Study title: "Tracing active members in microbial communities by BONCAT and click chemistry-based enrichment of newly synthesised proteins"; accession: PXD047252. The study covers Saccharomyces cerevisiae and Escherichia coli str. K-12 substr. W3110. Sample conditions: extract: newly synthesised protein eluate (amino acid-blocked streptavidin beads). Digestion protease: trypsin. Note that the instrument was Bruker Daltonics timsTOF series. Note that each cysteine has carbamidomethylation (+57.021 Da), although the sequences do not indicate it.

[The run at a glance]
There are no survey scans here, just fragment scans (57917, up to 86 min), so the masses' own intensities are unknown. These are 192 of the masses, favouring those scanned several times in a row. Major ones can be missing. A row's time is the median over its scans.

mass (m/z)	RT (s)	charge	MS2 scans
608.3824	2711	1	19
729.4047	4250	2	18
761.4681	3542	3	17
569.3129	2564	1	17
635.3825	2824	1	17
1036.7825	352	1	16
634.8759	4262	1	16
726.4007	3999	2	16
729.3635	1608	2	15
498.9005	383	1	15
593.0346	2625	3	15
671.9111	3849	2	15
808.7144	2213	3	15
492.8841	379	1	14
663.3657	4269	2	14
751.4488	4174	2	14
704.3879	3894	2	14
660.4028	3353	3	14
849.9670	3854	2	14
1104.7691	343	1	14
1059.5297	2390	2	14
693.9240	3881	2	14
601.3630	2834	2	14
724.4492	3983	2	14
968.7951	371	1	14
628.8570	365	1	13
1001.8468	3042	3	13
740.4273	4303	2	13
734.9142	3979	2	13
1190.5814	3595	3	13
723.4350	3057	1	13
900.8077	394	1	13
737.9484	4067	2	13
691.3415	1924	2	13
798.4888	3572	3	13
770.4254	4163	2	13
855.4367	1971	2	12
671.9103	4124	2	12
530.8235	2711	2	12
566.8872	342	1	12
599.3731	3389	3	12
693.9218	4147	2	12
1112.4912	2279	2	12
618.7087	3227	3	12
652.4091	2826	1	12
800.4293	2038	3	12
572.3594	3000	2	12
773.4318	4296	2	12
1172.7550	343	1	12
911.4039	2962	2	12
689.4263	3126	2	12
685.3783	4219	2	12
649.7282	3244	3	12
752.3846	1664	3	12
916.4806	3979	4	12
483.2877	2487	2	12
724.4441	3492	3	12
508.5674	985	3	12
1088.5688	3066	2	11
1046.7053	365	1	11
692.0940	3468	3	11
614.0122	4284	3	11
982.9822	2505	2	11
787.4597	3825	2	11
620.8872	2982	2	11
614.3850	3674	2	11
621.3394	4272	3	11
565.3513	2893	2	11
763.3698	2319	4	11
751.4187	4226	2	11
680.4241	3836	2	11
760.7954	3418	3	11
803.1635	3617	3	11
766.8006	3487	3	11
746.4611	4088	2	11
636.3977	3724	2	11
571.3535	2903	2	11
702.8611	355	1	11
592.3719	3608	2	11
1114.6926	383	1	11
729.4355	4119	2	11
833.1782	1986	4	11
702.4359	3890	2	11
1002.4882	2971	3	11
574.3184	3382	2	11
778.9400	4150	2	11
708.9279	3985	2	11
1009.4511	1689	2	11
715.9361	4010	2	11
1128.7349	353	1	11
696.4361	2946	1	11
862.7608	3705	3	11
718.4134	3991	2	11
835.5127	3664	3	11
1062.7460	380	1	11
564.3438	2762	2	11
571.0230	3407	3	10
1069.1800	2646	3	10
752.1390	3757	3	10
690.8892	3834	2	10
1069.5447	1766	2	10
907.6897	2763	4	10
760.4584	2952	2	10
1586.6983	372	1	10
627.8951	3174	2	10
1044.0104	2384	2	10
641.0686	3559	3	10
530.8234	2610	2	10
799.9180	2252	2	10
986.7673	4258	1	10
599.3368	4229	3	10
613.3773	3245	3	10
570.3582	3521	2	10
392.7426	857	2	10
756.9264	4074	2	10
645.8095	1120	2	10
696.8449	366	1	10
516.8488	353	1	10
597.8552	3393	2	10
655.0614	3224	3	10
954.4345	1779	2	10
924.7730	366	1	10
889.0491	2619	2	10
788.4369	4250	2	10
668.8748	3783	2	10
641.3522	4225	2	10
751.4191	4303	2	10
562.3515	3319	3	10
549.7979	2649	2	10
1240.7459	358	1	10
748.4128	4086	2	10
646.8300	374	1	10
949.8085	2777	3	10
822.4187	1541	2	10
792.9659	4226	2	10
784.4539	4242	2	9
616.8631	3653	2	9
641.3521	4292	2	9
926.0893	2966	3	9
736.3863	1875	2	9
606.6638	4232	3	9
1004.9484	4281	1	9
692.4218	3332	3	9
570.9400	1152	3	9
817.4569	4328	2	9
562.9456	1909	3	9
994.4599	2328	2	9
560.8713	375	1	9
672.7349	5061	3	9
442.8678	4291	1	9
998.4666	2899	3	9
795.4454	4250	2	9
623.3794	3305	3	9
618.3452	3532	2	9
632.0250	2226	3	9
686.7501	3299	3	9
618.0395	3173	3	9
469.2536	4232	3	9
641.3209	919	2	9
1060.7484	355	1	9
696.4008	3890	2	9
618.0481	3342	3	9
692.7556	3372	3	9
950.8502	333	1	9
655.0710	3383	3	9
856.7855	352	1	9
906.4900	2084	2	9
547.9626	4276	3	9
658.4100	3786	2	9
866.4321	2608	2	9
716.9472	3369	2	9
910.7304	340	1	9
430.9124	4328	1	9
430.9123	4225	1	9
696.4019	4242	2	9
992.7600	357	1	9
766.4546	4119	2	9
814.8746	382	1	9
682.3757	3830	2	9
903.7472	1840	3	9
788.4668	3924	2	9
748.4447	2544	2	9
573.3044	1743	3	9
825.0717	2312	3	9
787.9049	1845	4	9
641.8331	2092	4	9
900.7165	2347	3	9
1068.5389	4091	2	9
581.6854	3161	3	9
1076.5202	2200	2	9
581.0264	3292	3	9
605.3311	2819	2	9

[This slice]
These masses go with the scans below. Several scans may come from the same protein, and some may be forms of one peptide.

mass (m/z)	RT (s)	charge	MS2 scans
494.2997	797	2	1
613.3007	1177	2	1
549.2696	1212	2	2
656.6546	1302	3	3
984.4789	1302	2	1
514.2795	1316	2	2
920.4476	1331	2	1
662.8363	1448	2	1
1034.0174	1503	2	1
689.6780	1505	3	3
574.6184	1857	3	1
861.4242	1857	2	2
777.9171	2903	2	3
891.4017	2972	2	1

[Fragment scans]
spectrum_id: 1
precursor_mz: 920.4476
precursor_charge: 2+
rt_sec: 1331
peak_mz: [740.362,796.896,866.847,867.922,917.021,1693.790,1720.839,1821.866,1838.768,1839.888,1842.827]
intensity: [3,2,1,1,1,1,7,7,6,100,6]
Hits:
- SGIGGADGKHGLHEYLQT (60%)
Peak annotations:
m/z 740.362: b15++
m/z 796.896: b16++
m/z 867.922: y17-H2O++
m/z 1720.839: b17
m/z 1839.888: p

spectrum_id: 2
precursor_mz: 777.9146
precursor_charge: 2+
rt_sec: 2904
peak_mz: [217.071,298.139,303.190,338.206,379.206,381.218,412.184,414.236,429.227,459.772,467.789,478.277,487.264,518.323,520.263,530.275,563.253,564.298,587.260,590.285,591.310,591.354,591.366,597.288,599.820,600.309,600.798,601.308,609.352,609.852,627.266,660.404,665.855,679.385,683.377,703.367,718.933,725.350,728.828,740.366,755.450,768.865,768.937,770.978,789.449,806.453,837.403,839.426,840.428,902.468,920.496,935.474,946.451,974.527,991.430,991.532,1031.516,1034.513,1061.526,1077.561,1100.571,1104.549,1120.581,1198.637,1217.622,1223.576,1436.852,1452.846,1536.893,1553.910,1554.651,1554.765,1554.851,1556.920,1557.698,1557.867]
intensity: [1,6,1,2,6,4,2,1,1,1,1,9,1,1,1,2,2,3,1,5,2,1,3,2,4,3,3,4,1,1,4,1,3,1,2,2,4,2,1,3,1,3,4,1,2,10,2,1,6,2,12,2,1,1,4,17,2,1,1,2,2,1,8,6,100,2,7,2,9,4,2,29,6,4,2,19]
Hits:
- [-17.0265]-QILPEANSQIVGFR (99%)
Peak annotations:
m/z 298.139: int PEA
m/z 338.206: b3
m/z 379.206: y3
m/z 412.184: int PEAN
m/z 478.277: y4
m/z 487.264: y9-H2O++
m/z 564.298: b5
m/z 591.366: y5
m/z 600.309: y11-H2O++
m/z 600.798: y11-NH3++
m/z 665.855: y12++
m/z 806.453: y7
m/z 902.468: y8-H2O
m/z 920.496: y8
m/z 946.451: b9-H2O
m/z 991.532: y9
m/z 1077.561: b10
m/z 1120.581: y10
m/z 1217.622: y11

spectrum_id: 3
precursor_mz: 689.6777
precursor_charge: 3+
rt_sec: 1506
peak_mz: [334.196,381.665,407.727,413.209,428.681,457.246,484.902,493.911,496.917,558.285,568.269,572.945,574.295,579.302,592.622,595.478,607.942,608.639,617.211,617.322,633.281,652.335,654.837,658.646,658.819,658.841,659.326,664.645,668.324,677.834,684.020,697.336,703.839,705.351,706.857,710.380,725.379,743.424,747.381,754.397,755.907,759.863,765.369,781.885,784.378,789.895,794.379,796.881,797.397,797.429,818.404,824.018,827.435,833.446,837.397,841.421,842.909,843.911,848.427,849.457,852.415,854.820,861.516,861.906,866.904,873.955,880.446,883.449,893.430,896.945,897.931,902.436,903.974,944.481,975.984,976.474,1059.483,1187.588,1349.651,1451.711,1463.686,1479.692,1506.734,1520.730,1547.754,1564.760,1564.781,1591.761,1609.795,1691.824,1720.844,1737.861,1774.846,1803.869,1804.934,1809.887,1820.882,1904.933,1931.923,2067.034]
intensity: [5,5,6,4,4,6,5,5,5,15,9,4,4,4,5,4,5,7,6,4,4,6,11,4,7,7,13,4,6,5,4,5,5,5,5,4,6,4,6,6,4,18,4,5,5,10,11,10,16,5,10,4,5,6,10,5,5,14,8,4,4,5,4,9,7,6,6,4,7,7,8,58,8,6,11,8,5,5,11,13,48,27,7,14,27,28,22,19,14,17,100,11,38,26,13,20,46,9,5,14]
Hits:
- SGIGGADGKHGLHEYLQTQV (35%)
Peak annotations:
m/z 457.246: y4-H2O
m/z 658.819: b14++
m/z 796.881: b16++
m/z 848.427: y15++
m/z 852.415: b17-NH3++
m/z 880.446: y7
m/z 896.945: y17-NH3++
m/z 902.436: b18-H2O++
m/z 1187.588: b13
m/z 1479.692: b15
m/z 1720.844: b17
m/z 1803.869: b18-H2O
m/z 1809.887: y17
m/z 1904.933: y18-H2O
m/z 1931.923: b19-H2O
m/z 2067.034: p

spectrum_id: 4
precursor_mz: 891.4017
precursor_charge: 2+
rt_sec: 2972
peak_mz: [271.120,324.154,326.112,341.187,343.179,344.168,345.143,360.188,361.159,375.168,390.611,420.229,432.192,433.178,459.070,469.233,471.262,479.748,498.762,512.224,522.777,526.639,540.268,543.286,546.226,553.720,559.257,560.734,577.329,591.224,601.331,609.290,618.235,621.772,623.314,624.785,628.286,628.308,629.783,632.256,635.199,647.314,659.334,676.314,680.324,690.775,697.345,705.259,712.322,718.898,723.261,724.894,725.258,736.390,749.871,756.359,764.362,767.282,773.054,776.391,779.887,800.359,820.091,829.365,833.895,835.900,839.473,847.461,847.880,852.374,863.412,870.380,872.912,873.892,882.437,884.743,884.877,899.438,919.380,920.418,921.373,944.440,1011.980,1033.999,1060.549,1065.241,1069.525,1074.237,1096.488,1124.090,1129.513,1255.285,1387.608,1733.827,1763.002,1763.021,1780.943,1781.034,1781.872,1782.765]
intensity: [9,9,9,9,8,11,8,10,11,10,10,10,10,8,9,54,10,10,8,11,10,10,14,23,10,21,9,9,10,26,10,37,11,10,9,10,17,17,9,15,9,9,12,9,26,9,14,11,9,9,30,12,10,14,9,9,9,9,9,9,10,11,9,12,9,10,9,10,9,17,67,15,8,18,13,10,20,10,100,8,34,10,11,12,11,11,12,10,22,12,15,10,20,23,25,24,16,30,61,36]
Hits:
- CTVACMPVPIEEASAF (80%)
Peak annotations:
m/z 324.154: y3
m/z 361.159: b3
m/z 432.192: b4
m/z 705.259: b6-H2O
m/z 723.261: b6
m/z 863.412: y8
m/z 919.380: b8
m/z 1129.513: b10
m/z 1387.608: b12

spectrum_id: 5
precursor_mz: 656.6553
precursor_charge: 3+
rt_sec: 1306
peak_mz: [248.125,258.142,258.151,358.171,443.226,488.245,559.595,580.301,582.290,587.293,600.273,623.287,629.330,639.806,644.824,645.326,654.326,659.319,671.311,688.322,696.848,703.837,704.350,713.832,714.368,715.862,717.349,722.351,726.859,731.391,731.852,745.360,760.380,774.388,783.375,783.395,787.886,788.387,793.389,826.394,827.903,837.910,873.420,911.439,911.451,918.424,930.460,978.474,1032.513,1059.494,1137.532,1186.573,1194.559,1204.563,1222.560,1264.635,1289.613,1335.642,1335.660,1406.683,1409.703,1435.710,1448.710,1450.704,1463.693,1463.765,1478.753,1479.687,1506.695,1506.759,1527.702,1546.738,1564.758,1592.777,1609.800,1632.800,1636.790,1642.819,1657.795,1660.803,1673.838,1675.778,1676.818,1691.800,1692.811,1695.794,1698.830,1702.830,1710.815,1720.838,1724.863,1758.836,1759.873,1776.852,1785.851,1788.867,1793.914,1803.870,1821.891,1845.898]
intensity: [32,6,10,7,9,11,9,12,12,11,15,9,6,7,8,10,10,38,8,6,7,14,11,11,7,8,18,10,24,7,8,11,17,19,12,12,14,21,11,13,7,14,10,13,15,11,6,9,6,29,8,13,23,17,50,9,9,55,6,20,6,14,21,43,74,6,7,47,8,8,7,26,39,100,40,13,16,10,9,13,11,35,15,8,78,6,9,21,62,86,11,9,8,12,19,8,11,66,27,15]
Hits: unidentified

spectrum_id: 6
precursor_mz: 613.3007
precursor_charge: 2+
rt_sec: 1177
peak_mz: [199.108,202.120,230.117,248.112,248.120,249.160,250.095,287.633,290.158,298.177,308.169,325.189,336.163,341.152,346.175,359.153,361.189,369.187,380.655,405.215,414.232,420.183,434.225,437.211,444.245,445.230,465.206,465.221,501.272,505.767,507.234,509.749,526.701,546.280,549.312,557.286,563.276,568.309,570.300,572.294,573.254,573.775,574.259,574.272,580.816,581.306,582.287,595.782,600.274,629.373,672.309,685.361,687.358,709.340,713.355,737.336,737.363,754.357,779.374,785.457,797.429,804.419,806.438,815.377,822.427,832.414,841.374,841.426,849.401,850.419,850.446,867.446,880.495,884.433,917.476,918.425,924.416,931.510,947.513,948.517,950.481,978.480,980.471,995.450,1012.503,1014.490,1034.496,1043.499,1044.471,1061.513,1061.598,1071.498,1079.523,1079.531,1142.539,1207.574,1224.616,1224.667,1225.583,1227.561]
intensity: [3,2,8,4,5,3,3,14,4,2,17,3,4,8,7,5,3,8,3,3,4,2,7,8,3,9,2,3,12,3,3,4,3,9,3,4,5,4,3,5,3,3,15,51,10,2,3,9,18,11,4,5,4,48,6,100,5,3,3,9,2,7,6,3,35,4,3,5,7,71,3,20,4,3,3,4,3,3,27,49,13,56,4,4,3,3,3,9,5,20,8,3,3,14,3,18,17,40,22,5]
Hits:
- HGLHEYLQTQ (99%)
Peak annotations:
m/z 230.117: y2-H2O
m/z 248.120: y2
m/z 290.158: b3-H2O
m/z 308.169: b3
m/z 359.153: y3-NH3
m/z 405.215: int YLQ
m/z 437.211: int GLHE
m/z 445.230: b4
m/z 546.280: a5
m/z 574.272: b5
m/z 709.340: a6
m/z 737.336: b6
m/z 822.427: a7
m/z 832.414: b7-H2O
m/z 850.419: b7
m/z 918.425: y7
m/z 950.481: a8
m/z 978.480: b8
m/z 1014.490: y8-NH3
m/z 1061.513: b9-H2O
m/z 1071.498: y9-NH3
m/z 1079.531: b9

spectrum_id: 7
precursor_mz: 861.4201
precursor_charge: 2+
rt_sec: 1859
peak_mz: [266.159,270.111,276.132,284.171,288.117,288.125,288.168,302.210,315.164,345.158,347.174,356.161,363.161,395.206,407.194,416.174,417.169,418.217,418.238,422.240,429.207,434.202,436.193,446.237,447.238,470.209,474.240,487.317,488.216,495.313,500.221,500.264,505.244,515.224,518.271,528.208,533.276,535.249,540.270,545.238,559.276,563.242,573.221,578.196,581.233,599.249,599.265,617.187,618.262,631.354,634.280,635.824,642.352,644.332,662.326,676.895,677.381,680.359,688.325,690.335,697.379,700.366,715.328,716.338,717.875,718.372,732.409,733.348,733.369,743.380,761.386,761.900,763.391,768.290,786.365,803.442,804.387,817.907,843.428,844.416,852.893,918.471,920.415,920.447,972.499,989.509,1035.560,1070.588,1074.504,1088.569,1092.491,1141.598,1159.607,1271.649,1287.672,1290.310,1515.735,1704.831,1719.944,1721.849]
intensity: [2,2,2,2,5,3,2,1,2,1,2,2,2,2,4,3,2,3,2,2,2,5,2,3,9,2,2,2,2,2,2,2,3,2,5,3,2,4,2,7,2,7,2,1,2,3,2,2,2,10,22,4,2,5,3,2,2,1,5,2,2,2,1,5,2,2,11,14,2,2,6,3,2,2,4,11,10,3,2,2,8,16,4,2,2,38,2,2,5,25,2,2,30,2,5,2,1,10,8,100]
Hits:
- AESFQAVADATLAYHK (90%)
Peak annotations:
m/z 266.159: y2-H2O
m/z 270.111: b3-H2O
m/z 276.132: int FQ
m/z 284.171: y2
m/z 288.117: b3
m/z 417.169: b4-H2O
m/z 434.202: int SFQA
m/z 446.237: int FQAV
m/z 447.238: y3
m/z 500.264: y4-H2O
m/z 518.271: y4
m/z 535.249: a5
m/z 545.238: b5-H2O
m/z 563.242: b5
m/z 631.354: y5
m/z 634.280: b6
m/z 635.824: y12-NH3++
m/z 644.332: y12++
m/z 715.328: b7-H2O
m/z 716.338: b7-NH3
m/z 717.875: y13++
m/z 718.372: y13++ 13C
m/z 732.409: y6
m/z 733.348: b7
m/z 761.386: y14++
m/z 786.365: b8-H2O
m/z 803.442: y7
m/z 804.387: b8
m/z 918.471: y8
m/z 989.509: y9
m/z 1088.569: y10
m/z 1141.598: y11-H2O
m/z 1159.607: y11
m/z 1287.672: y12
m/z 1721.849: p

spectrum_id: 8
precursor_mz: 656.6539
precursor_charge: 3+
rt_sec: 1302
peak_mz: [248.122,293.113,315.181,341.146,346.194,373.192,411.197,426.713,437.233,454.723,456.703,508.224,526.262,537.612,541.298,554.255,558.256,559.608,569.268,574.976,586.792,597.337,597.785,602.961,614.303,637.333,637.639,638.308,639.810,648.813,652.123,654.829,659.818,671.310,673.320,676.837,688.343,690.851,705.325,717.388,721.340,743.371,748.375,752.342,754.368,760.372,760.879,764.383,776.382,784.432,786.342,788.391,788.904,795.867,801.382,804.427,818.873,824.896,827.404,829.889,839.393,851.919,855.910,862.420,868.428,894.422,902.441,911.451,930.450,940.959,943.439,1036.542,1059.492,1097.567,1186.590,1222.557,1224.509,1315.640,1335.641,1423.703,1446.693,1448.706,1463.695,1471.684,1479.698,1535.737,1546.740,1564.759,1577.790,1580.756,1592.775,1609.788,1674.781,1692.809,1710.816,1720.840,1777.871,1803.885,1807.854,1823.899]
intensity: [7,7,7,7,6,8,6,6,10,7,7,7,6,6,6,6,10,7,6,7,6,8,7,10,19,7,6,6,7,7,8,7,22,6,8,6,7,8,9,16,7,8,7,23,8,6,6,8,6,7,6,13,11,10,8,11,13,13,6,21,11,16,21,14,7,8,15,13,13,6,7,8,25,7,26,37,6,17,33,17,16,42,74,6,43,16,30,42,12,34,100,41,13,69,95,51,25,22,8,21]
Relative to scan 6, the neutral mass is about 742.35 Da heavier. The peaks in common include scan 6's y2. Shifted by that mass: scan 6's b6 to 1479.698 (b15 here), b7 to 1592.775 (b16 here), b8 to 1720.840 (b17 here).
Hits:
- SGIGGADGKHGLHEYLQTQ (98%)
Peak annotations:
m/z 248.122: y2
m/z 558.256: b7
m/z 743.371: b9
m/z 754.368: y13-H2O++
m/z 788.391: b16-NH3++
m/z 827.404: y15++
m/z 851.919: b17-H2O++
m/z 855.910: y16++
m/z 862.420: b10-H2O
m/z 902.441: b18-H2O++
m/z 911.451: b18++
m/z 940.959: y18++
m/z 1479.698: b15
m/z 1592.775: b16
m/z 1692.809: y16-H2O
m/z 1710.816: y16
m/z 1720.840: b17
m/z 1803.885: b18-H2O
m/z 1823.899: y17

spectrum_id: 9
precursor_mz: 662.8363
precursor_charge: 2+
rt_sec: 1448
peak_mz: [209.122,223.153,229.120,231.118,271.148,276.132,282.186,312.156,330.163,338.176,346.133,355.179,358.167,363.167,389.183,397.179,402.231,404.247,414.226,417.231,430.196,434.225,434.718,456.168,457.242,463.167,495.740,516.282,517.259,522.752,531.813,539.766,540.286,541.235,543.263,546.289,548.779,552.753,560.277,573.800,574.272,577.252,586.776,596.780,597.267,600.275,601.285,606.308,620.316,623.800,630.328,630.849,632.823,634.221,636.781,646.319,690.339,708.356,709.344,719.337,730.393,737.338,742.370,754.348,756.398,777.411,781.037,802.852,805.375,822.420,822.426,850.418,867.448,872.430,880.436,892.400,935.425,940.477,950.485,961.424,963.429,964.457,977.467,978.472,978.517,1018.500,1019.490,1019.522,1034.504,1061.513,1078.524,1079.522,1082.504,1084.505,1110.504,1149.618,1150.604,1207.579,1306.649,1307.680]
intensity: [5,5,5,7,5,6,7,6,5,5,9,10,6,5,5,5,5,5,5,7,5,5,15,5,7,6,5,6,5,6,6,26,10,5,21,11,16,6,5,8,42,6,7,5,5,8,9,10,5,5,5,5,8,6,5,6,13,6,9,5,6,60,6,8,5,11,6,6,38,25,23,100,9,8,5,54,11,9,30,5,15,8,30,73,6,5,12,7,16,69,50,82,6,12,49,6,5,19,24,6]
Relative to scan 6, this peptide measures about 99.07 Da heavier. The peaks in common include scan 6's b5, b6, b7, b8 and b9.
Hits:
- HGLHEYLQTQV (99%)
Peak annotations:
m/z 229.120: y2-NH3
m/z 330.163: y3-NH3
m/z 358.167: int QTQ
m/z 457.242: y4-H2O
m/z 574.272: b5
m/z 737.338: b6
m/z 822.420: a7
m/z 850.418: b7
m/z 880.436: y7
m/z 950.485: a8
m/z 978.472: b8
m/z 1061.513: b9-H2O
m/z 1079.522: b9
m/z 1207.579: b10

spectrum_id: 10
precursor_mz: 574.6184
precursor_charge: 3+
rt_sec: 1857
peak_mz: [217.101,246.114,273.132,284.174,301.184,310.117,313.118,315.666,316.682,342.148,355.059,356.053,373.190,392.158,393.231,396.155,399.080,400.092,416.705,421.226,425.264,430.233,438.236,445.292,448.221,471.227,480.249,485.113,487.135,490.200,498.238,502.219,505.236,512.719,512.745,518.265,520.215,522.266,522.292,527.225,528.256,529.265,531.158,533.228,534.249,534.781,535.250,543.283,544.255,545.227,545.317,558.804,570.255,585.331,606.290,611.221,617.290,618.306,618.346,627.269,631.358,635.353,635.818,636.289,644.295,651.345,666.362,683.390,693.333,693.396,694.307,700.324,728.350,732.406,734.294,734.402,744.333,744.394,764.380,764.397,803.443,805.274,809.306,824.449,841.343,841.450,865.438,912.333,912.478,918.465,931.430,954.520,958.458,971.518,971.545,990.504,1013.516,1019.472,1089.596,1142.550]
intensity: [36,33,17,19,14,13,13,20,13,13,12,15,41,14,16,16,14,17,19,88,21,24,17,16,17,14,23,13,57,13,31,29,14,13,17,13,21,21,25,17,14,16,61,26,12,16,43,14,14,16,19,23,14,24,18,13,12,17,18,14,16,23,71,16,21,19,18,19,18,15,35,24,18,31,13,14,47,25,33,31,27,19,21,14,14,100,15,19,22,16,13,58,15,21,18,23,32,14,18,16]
Same neutral mass as scan 7, at another charge and at about the same time. Recurring here: that scan's y2, y4, y5, y6, y7 and y8.
Hits:
- AESFQAVADATLAYHK (90%)
Peak annotations:
m/z 284.174: y2
m/z 518.265: y4
m/z 545.227: b5-H2O
m/z 631.358: y5
m/z 635.818: y12-NH3++
m/z 732.406: y6
m/z 803.443: y7
m/z 918.465: y8

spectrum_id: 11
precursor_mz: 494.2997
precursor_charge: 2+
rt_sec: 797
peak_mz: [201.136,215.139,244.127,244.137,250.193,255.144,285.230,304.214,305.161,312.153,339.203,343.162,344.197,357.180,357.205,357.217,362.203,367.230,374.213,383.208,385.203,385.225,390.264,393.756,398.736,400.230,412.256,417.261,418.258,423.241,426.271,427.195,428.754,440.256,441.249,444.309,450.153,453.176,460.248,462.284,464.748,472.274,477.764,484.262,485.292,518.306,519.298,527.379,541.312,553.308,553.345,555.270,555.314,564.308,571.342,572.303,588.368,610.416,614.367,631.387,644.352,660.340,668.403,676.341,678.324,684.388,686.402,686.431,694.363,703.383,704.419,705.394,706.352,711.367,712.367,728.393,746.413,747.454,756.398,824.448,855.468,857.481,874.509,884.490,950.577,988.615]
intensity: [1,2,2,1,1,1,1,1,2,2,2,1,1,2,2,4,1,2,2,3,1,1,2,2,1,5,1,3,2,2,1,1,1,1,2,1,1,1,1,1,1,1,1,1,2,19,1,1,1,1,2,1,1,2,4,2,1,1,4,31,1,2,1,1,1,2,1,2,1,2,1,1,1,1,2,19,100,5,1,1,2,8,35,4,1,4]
Hits:
- LKDLTNKR (99%)
Peak annotations:
m/z 215.139: int LT
m/z 244.127: int KD
m/z 339.203: b3-H2O
m/z 357.217: b3
m/z 398.736: b7-NH3++
m/z 400.230: y3-NH3
m/z 417.261: y3
m/z 428.754: y7-H2O++
m/z 485.292: p-H2O++
m/z 518.306: y4
m/z 571.342: b5
m/z 614.367: y5-NH3
m/z 631.387: y5
m/z 728.393: y6-H2O
m/z 746.413: y6
m/z 857.481: y7-NH3
m/z 874.509: y7

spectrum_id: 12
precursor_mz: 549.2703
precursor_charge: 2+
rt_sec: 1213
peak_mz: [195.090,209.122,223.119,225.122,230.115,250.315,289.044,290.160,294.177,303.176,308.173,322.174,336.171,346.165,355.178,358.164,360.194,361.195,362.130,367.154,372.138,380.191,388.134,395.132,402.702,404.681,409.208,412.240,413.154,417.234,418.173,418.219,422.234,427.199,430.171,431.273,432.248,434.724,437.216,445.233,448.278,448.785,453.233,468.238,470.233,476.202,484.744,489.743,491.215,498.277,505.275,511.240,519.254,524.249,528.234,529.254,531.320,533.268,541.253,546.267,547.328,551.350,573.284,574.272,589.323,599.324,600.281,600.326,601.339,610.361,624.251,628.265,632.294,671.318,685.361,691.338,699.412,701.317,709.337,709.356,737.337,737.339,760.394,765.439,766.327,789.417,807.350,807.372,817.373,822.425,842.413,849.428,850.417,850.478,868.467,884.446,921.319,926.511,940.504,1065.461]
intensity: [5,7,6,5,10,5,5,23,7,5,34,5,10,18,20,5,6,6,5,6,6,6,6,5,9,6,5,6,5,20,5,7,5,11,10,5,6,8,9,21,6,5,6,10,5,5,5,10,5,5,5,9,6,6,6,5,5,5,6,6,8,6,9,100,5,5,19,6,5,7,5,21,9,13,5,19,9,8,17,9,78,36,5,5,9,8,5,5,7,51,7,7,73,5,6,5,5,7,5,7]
Against scan 6, this peptide measures about 128.06 Da lighter. Shared peaks include scan 6's b3, b4, b5, b6 and b7.
Hits:
- HGLHEYLQT (98%)
Peak annotations:
m/z 195.090: b2
m/z 223.119: b4++
m/z 230.115: y2-H2O
m/z 290.160: b3-H2O
m/z 308.173: b3
m/z 380.191: int LHE
m/z 417.234: a4
m/z 430.171: int HEY
m/z 437.216: int GLHE
m/z 445.233: b4
m/z 489.743: b8++
m/z 574.272: b5
m/z 709.337: a6
m/z 737.337: b6
m/z 822.425: a7
m/z 850.417: b7

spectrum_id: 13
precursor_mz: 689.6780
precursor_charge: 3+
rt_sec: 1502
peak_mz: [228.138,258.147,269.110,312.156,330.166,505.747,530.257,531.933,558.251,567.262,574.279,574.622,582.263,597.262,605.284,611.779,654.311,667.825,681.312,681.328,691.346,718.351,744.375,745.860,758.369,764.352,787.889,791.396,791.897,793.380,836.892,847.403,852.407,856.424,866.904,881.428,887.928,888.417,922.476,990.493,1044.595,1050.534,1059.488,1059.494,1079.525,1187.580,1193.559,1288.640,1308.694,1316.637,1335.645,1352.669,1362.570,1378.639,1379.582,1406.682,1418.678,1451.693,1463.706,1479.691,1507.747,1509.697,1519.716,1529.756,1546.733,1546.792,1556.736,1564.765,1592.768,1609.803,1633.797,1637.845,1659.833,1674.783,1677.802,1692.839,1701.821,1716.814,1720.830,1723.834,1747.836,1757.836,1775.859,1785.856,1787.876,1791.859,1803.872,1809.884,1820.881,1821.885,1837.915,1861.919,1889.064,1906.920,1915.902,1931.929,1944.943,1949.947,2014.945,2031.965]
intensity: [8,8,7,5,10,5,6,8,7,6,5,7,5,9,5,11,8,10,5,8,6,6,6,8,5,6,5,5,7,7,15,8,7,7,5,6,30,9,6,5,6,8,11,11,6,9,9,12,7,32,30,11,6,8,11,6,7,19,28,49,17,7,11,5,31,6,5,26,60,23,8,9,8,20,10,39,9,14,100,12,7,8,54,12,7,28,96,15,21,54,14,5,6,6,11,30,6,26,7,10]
Against scan 8, the neutral mass is about 99.07 Da heavier. Recurring here: that scan's b7, b15, b16 and b17. Shifted by that mass, divided by the ion's charge: that scan's y16 to 1809.884 (y17 here), y18++ to 990.493 (y19++ here).
Hits:
- SGIGGADGKHGLHEYLQTQV (98%)
Peak annotations:
m/z 258.147: b3
m/z 330.166: y3-NH3
m/z 530.257: a7
m/z 558.251: b7
m/z 597.262: b8-H2O
m/z 654.311: y11-NH3++
m/z 787.889: b16-H2O++
m/z 852.407: b17-NH3++
m/z 990.493: y19++
m/z 1050.534: b12
m/z 1187.580: b13
m/z 1288.640: a14
m/z 1316.637: b14
m/z 1451.693: a15
m/z 1479.691: b15
m/z 1592.768: b16
m/z 1677.802: y15-H2O
m/z 1692.839: a17
m/z 1720.830: b17
m/z 1791.859: y17-H2O
m/z 1803.872: b18-H2O
m/z 1809.884: y17
m/z 1821.885: b18
m/z 1931.929: b19-H2O
m/z 1949.947: b19

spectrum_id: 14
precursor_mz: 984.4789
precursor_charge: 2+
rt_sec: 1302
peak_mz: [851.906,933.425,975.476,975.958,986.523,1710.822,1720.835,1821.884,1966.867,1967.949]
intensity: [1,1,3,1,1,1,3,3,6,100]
Relative to scan 13, the neutral mass is about 99.07 Da lighter. Shared peaks include that scan's b17 and b18. Shifted by that mass: that scan's y17 to 1710.822 (y16 here).
Hits:
- SGIGGADGKHGLHEYLQTQ (60%)
Peak annotations:
m/z 851.906: b17-H2O++
m/z 975.476: p-H2O++
m/z 975.958: p-NH3++
m/z 1710.822: y16
m/z 1720.835: b17
m/z 1821.884: b18
m/z 1967.949: p

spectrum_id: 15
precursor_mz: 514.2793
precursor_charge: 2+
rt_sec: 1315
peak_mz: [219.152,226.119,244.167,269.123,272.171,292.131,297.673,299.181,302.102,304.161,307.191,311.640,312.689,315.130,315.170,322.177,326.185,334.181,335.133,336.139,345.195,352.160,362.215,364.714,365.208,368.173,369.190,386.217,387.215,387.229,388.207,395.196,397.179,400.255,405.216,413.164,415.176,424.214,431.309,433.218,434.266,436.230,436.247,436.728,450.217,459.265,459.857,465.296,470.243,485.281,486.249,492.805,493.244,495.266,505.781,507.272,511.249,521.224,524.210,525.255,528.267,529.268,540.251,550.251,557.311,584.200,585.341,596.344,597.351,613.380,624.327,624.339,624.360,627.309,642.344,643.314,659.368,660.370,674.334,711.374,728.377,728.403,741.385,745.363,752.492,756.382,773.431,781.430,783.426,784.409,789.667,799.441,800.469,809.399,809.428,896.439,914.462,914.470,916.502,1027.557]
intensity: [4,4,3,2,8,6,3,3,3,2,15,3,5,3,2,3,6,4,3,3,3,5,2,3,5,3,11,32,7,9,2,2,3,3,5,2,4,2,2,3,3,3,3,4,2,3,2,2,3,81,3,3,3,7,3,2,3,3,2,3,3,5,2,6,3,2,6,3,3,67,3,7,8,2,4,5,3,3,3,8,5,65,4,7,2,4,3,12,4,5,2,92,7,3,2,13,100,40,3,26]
Hits:
- LDALSQQPR (90%)
Peak annotations:
m/z 272.171: y2
m/z 711.374: y6-NH3
m/z 728.403: y6
m/z 756.382: b7
m/z 781.430: y7-H2O
m/z 799.441: y7
m/z 914.470: y8
m/z 1027.557: p

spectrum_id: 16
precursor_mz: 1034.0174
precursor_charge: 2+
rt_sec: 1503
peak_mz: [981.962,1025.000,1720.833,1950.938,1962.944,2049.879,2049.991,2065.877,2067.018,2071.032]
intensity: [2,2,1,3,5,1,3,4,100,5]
Hits:
- SGIGGADGKHGLHEYLQTQV (45%)
Peak annotations:
m/z 1025.000: p-H2O++
m/z 1720.833: b17
m/z 1962.944: y19-NH3
m/z 2067.018: p

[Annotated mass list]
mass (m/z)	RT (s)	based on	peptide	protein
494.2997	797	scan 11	LKDLTNKR	glgC
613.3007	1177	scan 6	HGLHEYLQTQ	aldA
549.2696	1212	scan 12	HGLHEYLQT	aldA
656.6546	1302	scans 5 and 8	SGIGGADGKHGLHEYLQTQ	aldA
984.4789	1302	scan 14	SGIGGADGKHGLHEYLQTQ (uncertain)	aldA, if the peptide is right
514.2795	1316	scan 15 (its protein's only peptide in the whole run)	LDALSQQPR	yfaA (rests on one peptide)
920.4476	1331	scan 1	SGIGGADGKHGLHEYLQT (uncertain)	aldA, if the peptide is right
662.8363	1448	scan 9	HGLHEYLQTQV	aldA
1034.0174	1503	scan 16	SGIGGADGKHGLHEYLQTQV (only a guess)	aldA, if the peptide is right
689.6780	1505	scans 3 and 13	SGIGGADGKHGLHEYLQTQV	aldA
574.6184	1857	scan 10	AESFQAVADATLAYHK	hldD
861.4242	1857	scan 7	AESFQAVADATLAYHK	hldD
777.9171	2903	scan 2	[-17.0265]-QILPEANSQIVGFR	hldD
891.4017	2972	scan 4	CTVACMPVPIEEASAF (uncertain)	glgC, if the peptide is right

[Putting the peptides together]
- Scans 2, 7 and 10: 2 peptides of ADP-L-glycero-D-manno-heptose-6-epimerase (hldD, P67911). These scans cover residues 153-166 and 240-255 of its 310 residues.
- Scans 6, 8, 9, 12 and 13: 5 peptides of Lactaldehyde dehydrogenase (aldA, P25553). These scans cover residues 455-474 of its 479 residues. Scans 1, 3, 14 and 16 may belong here too.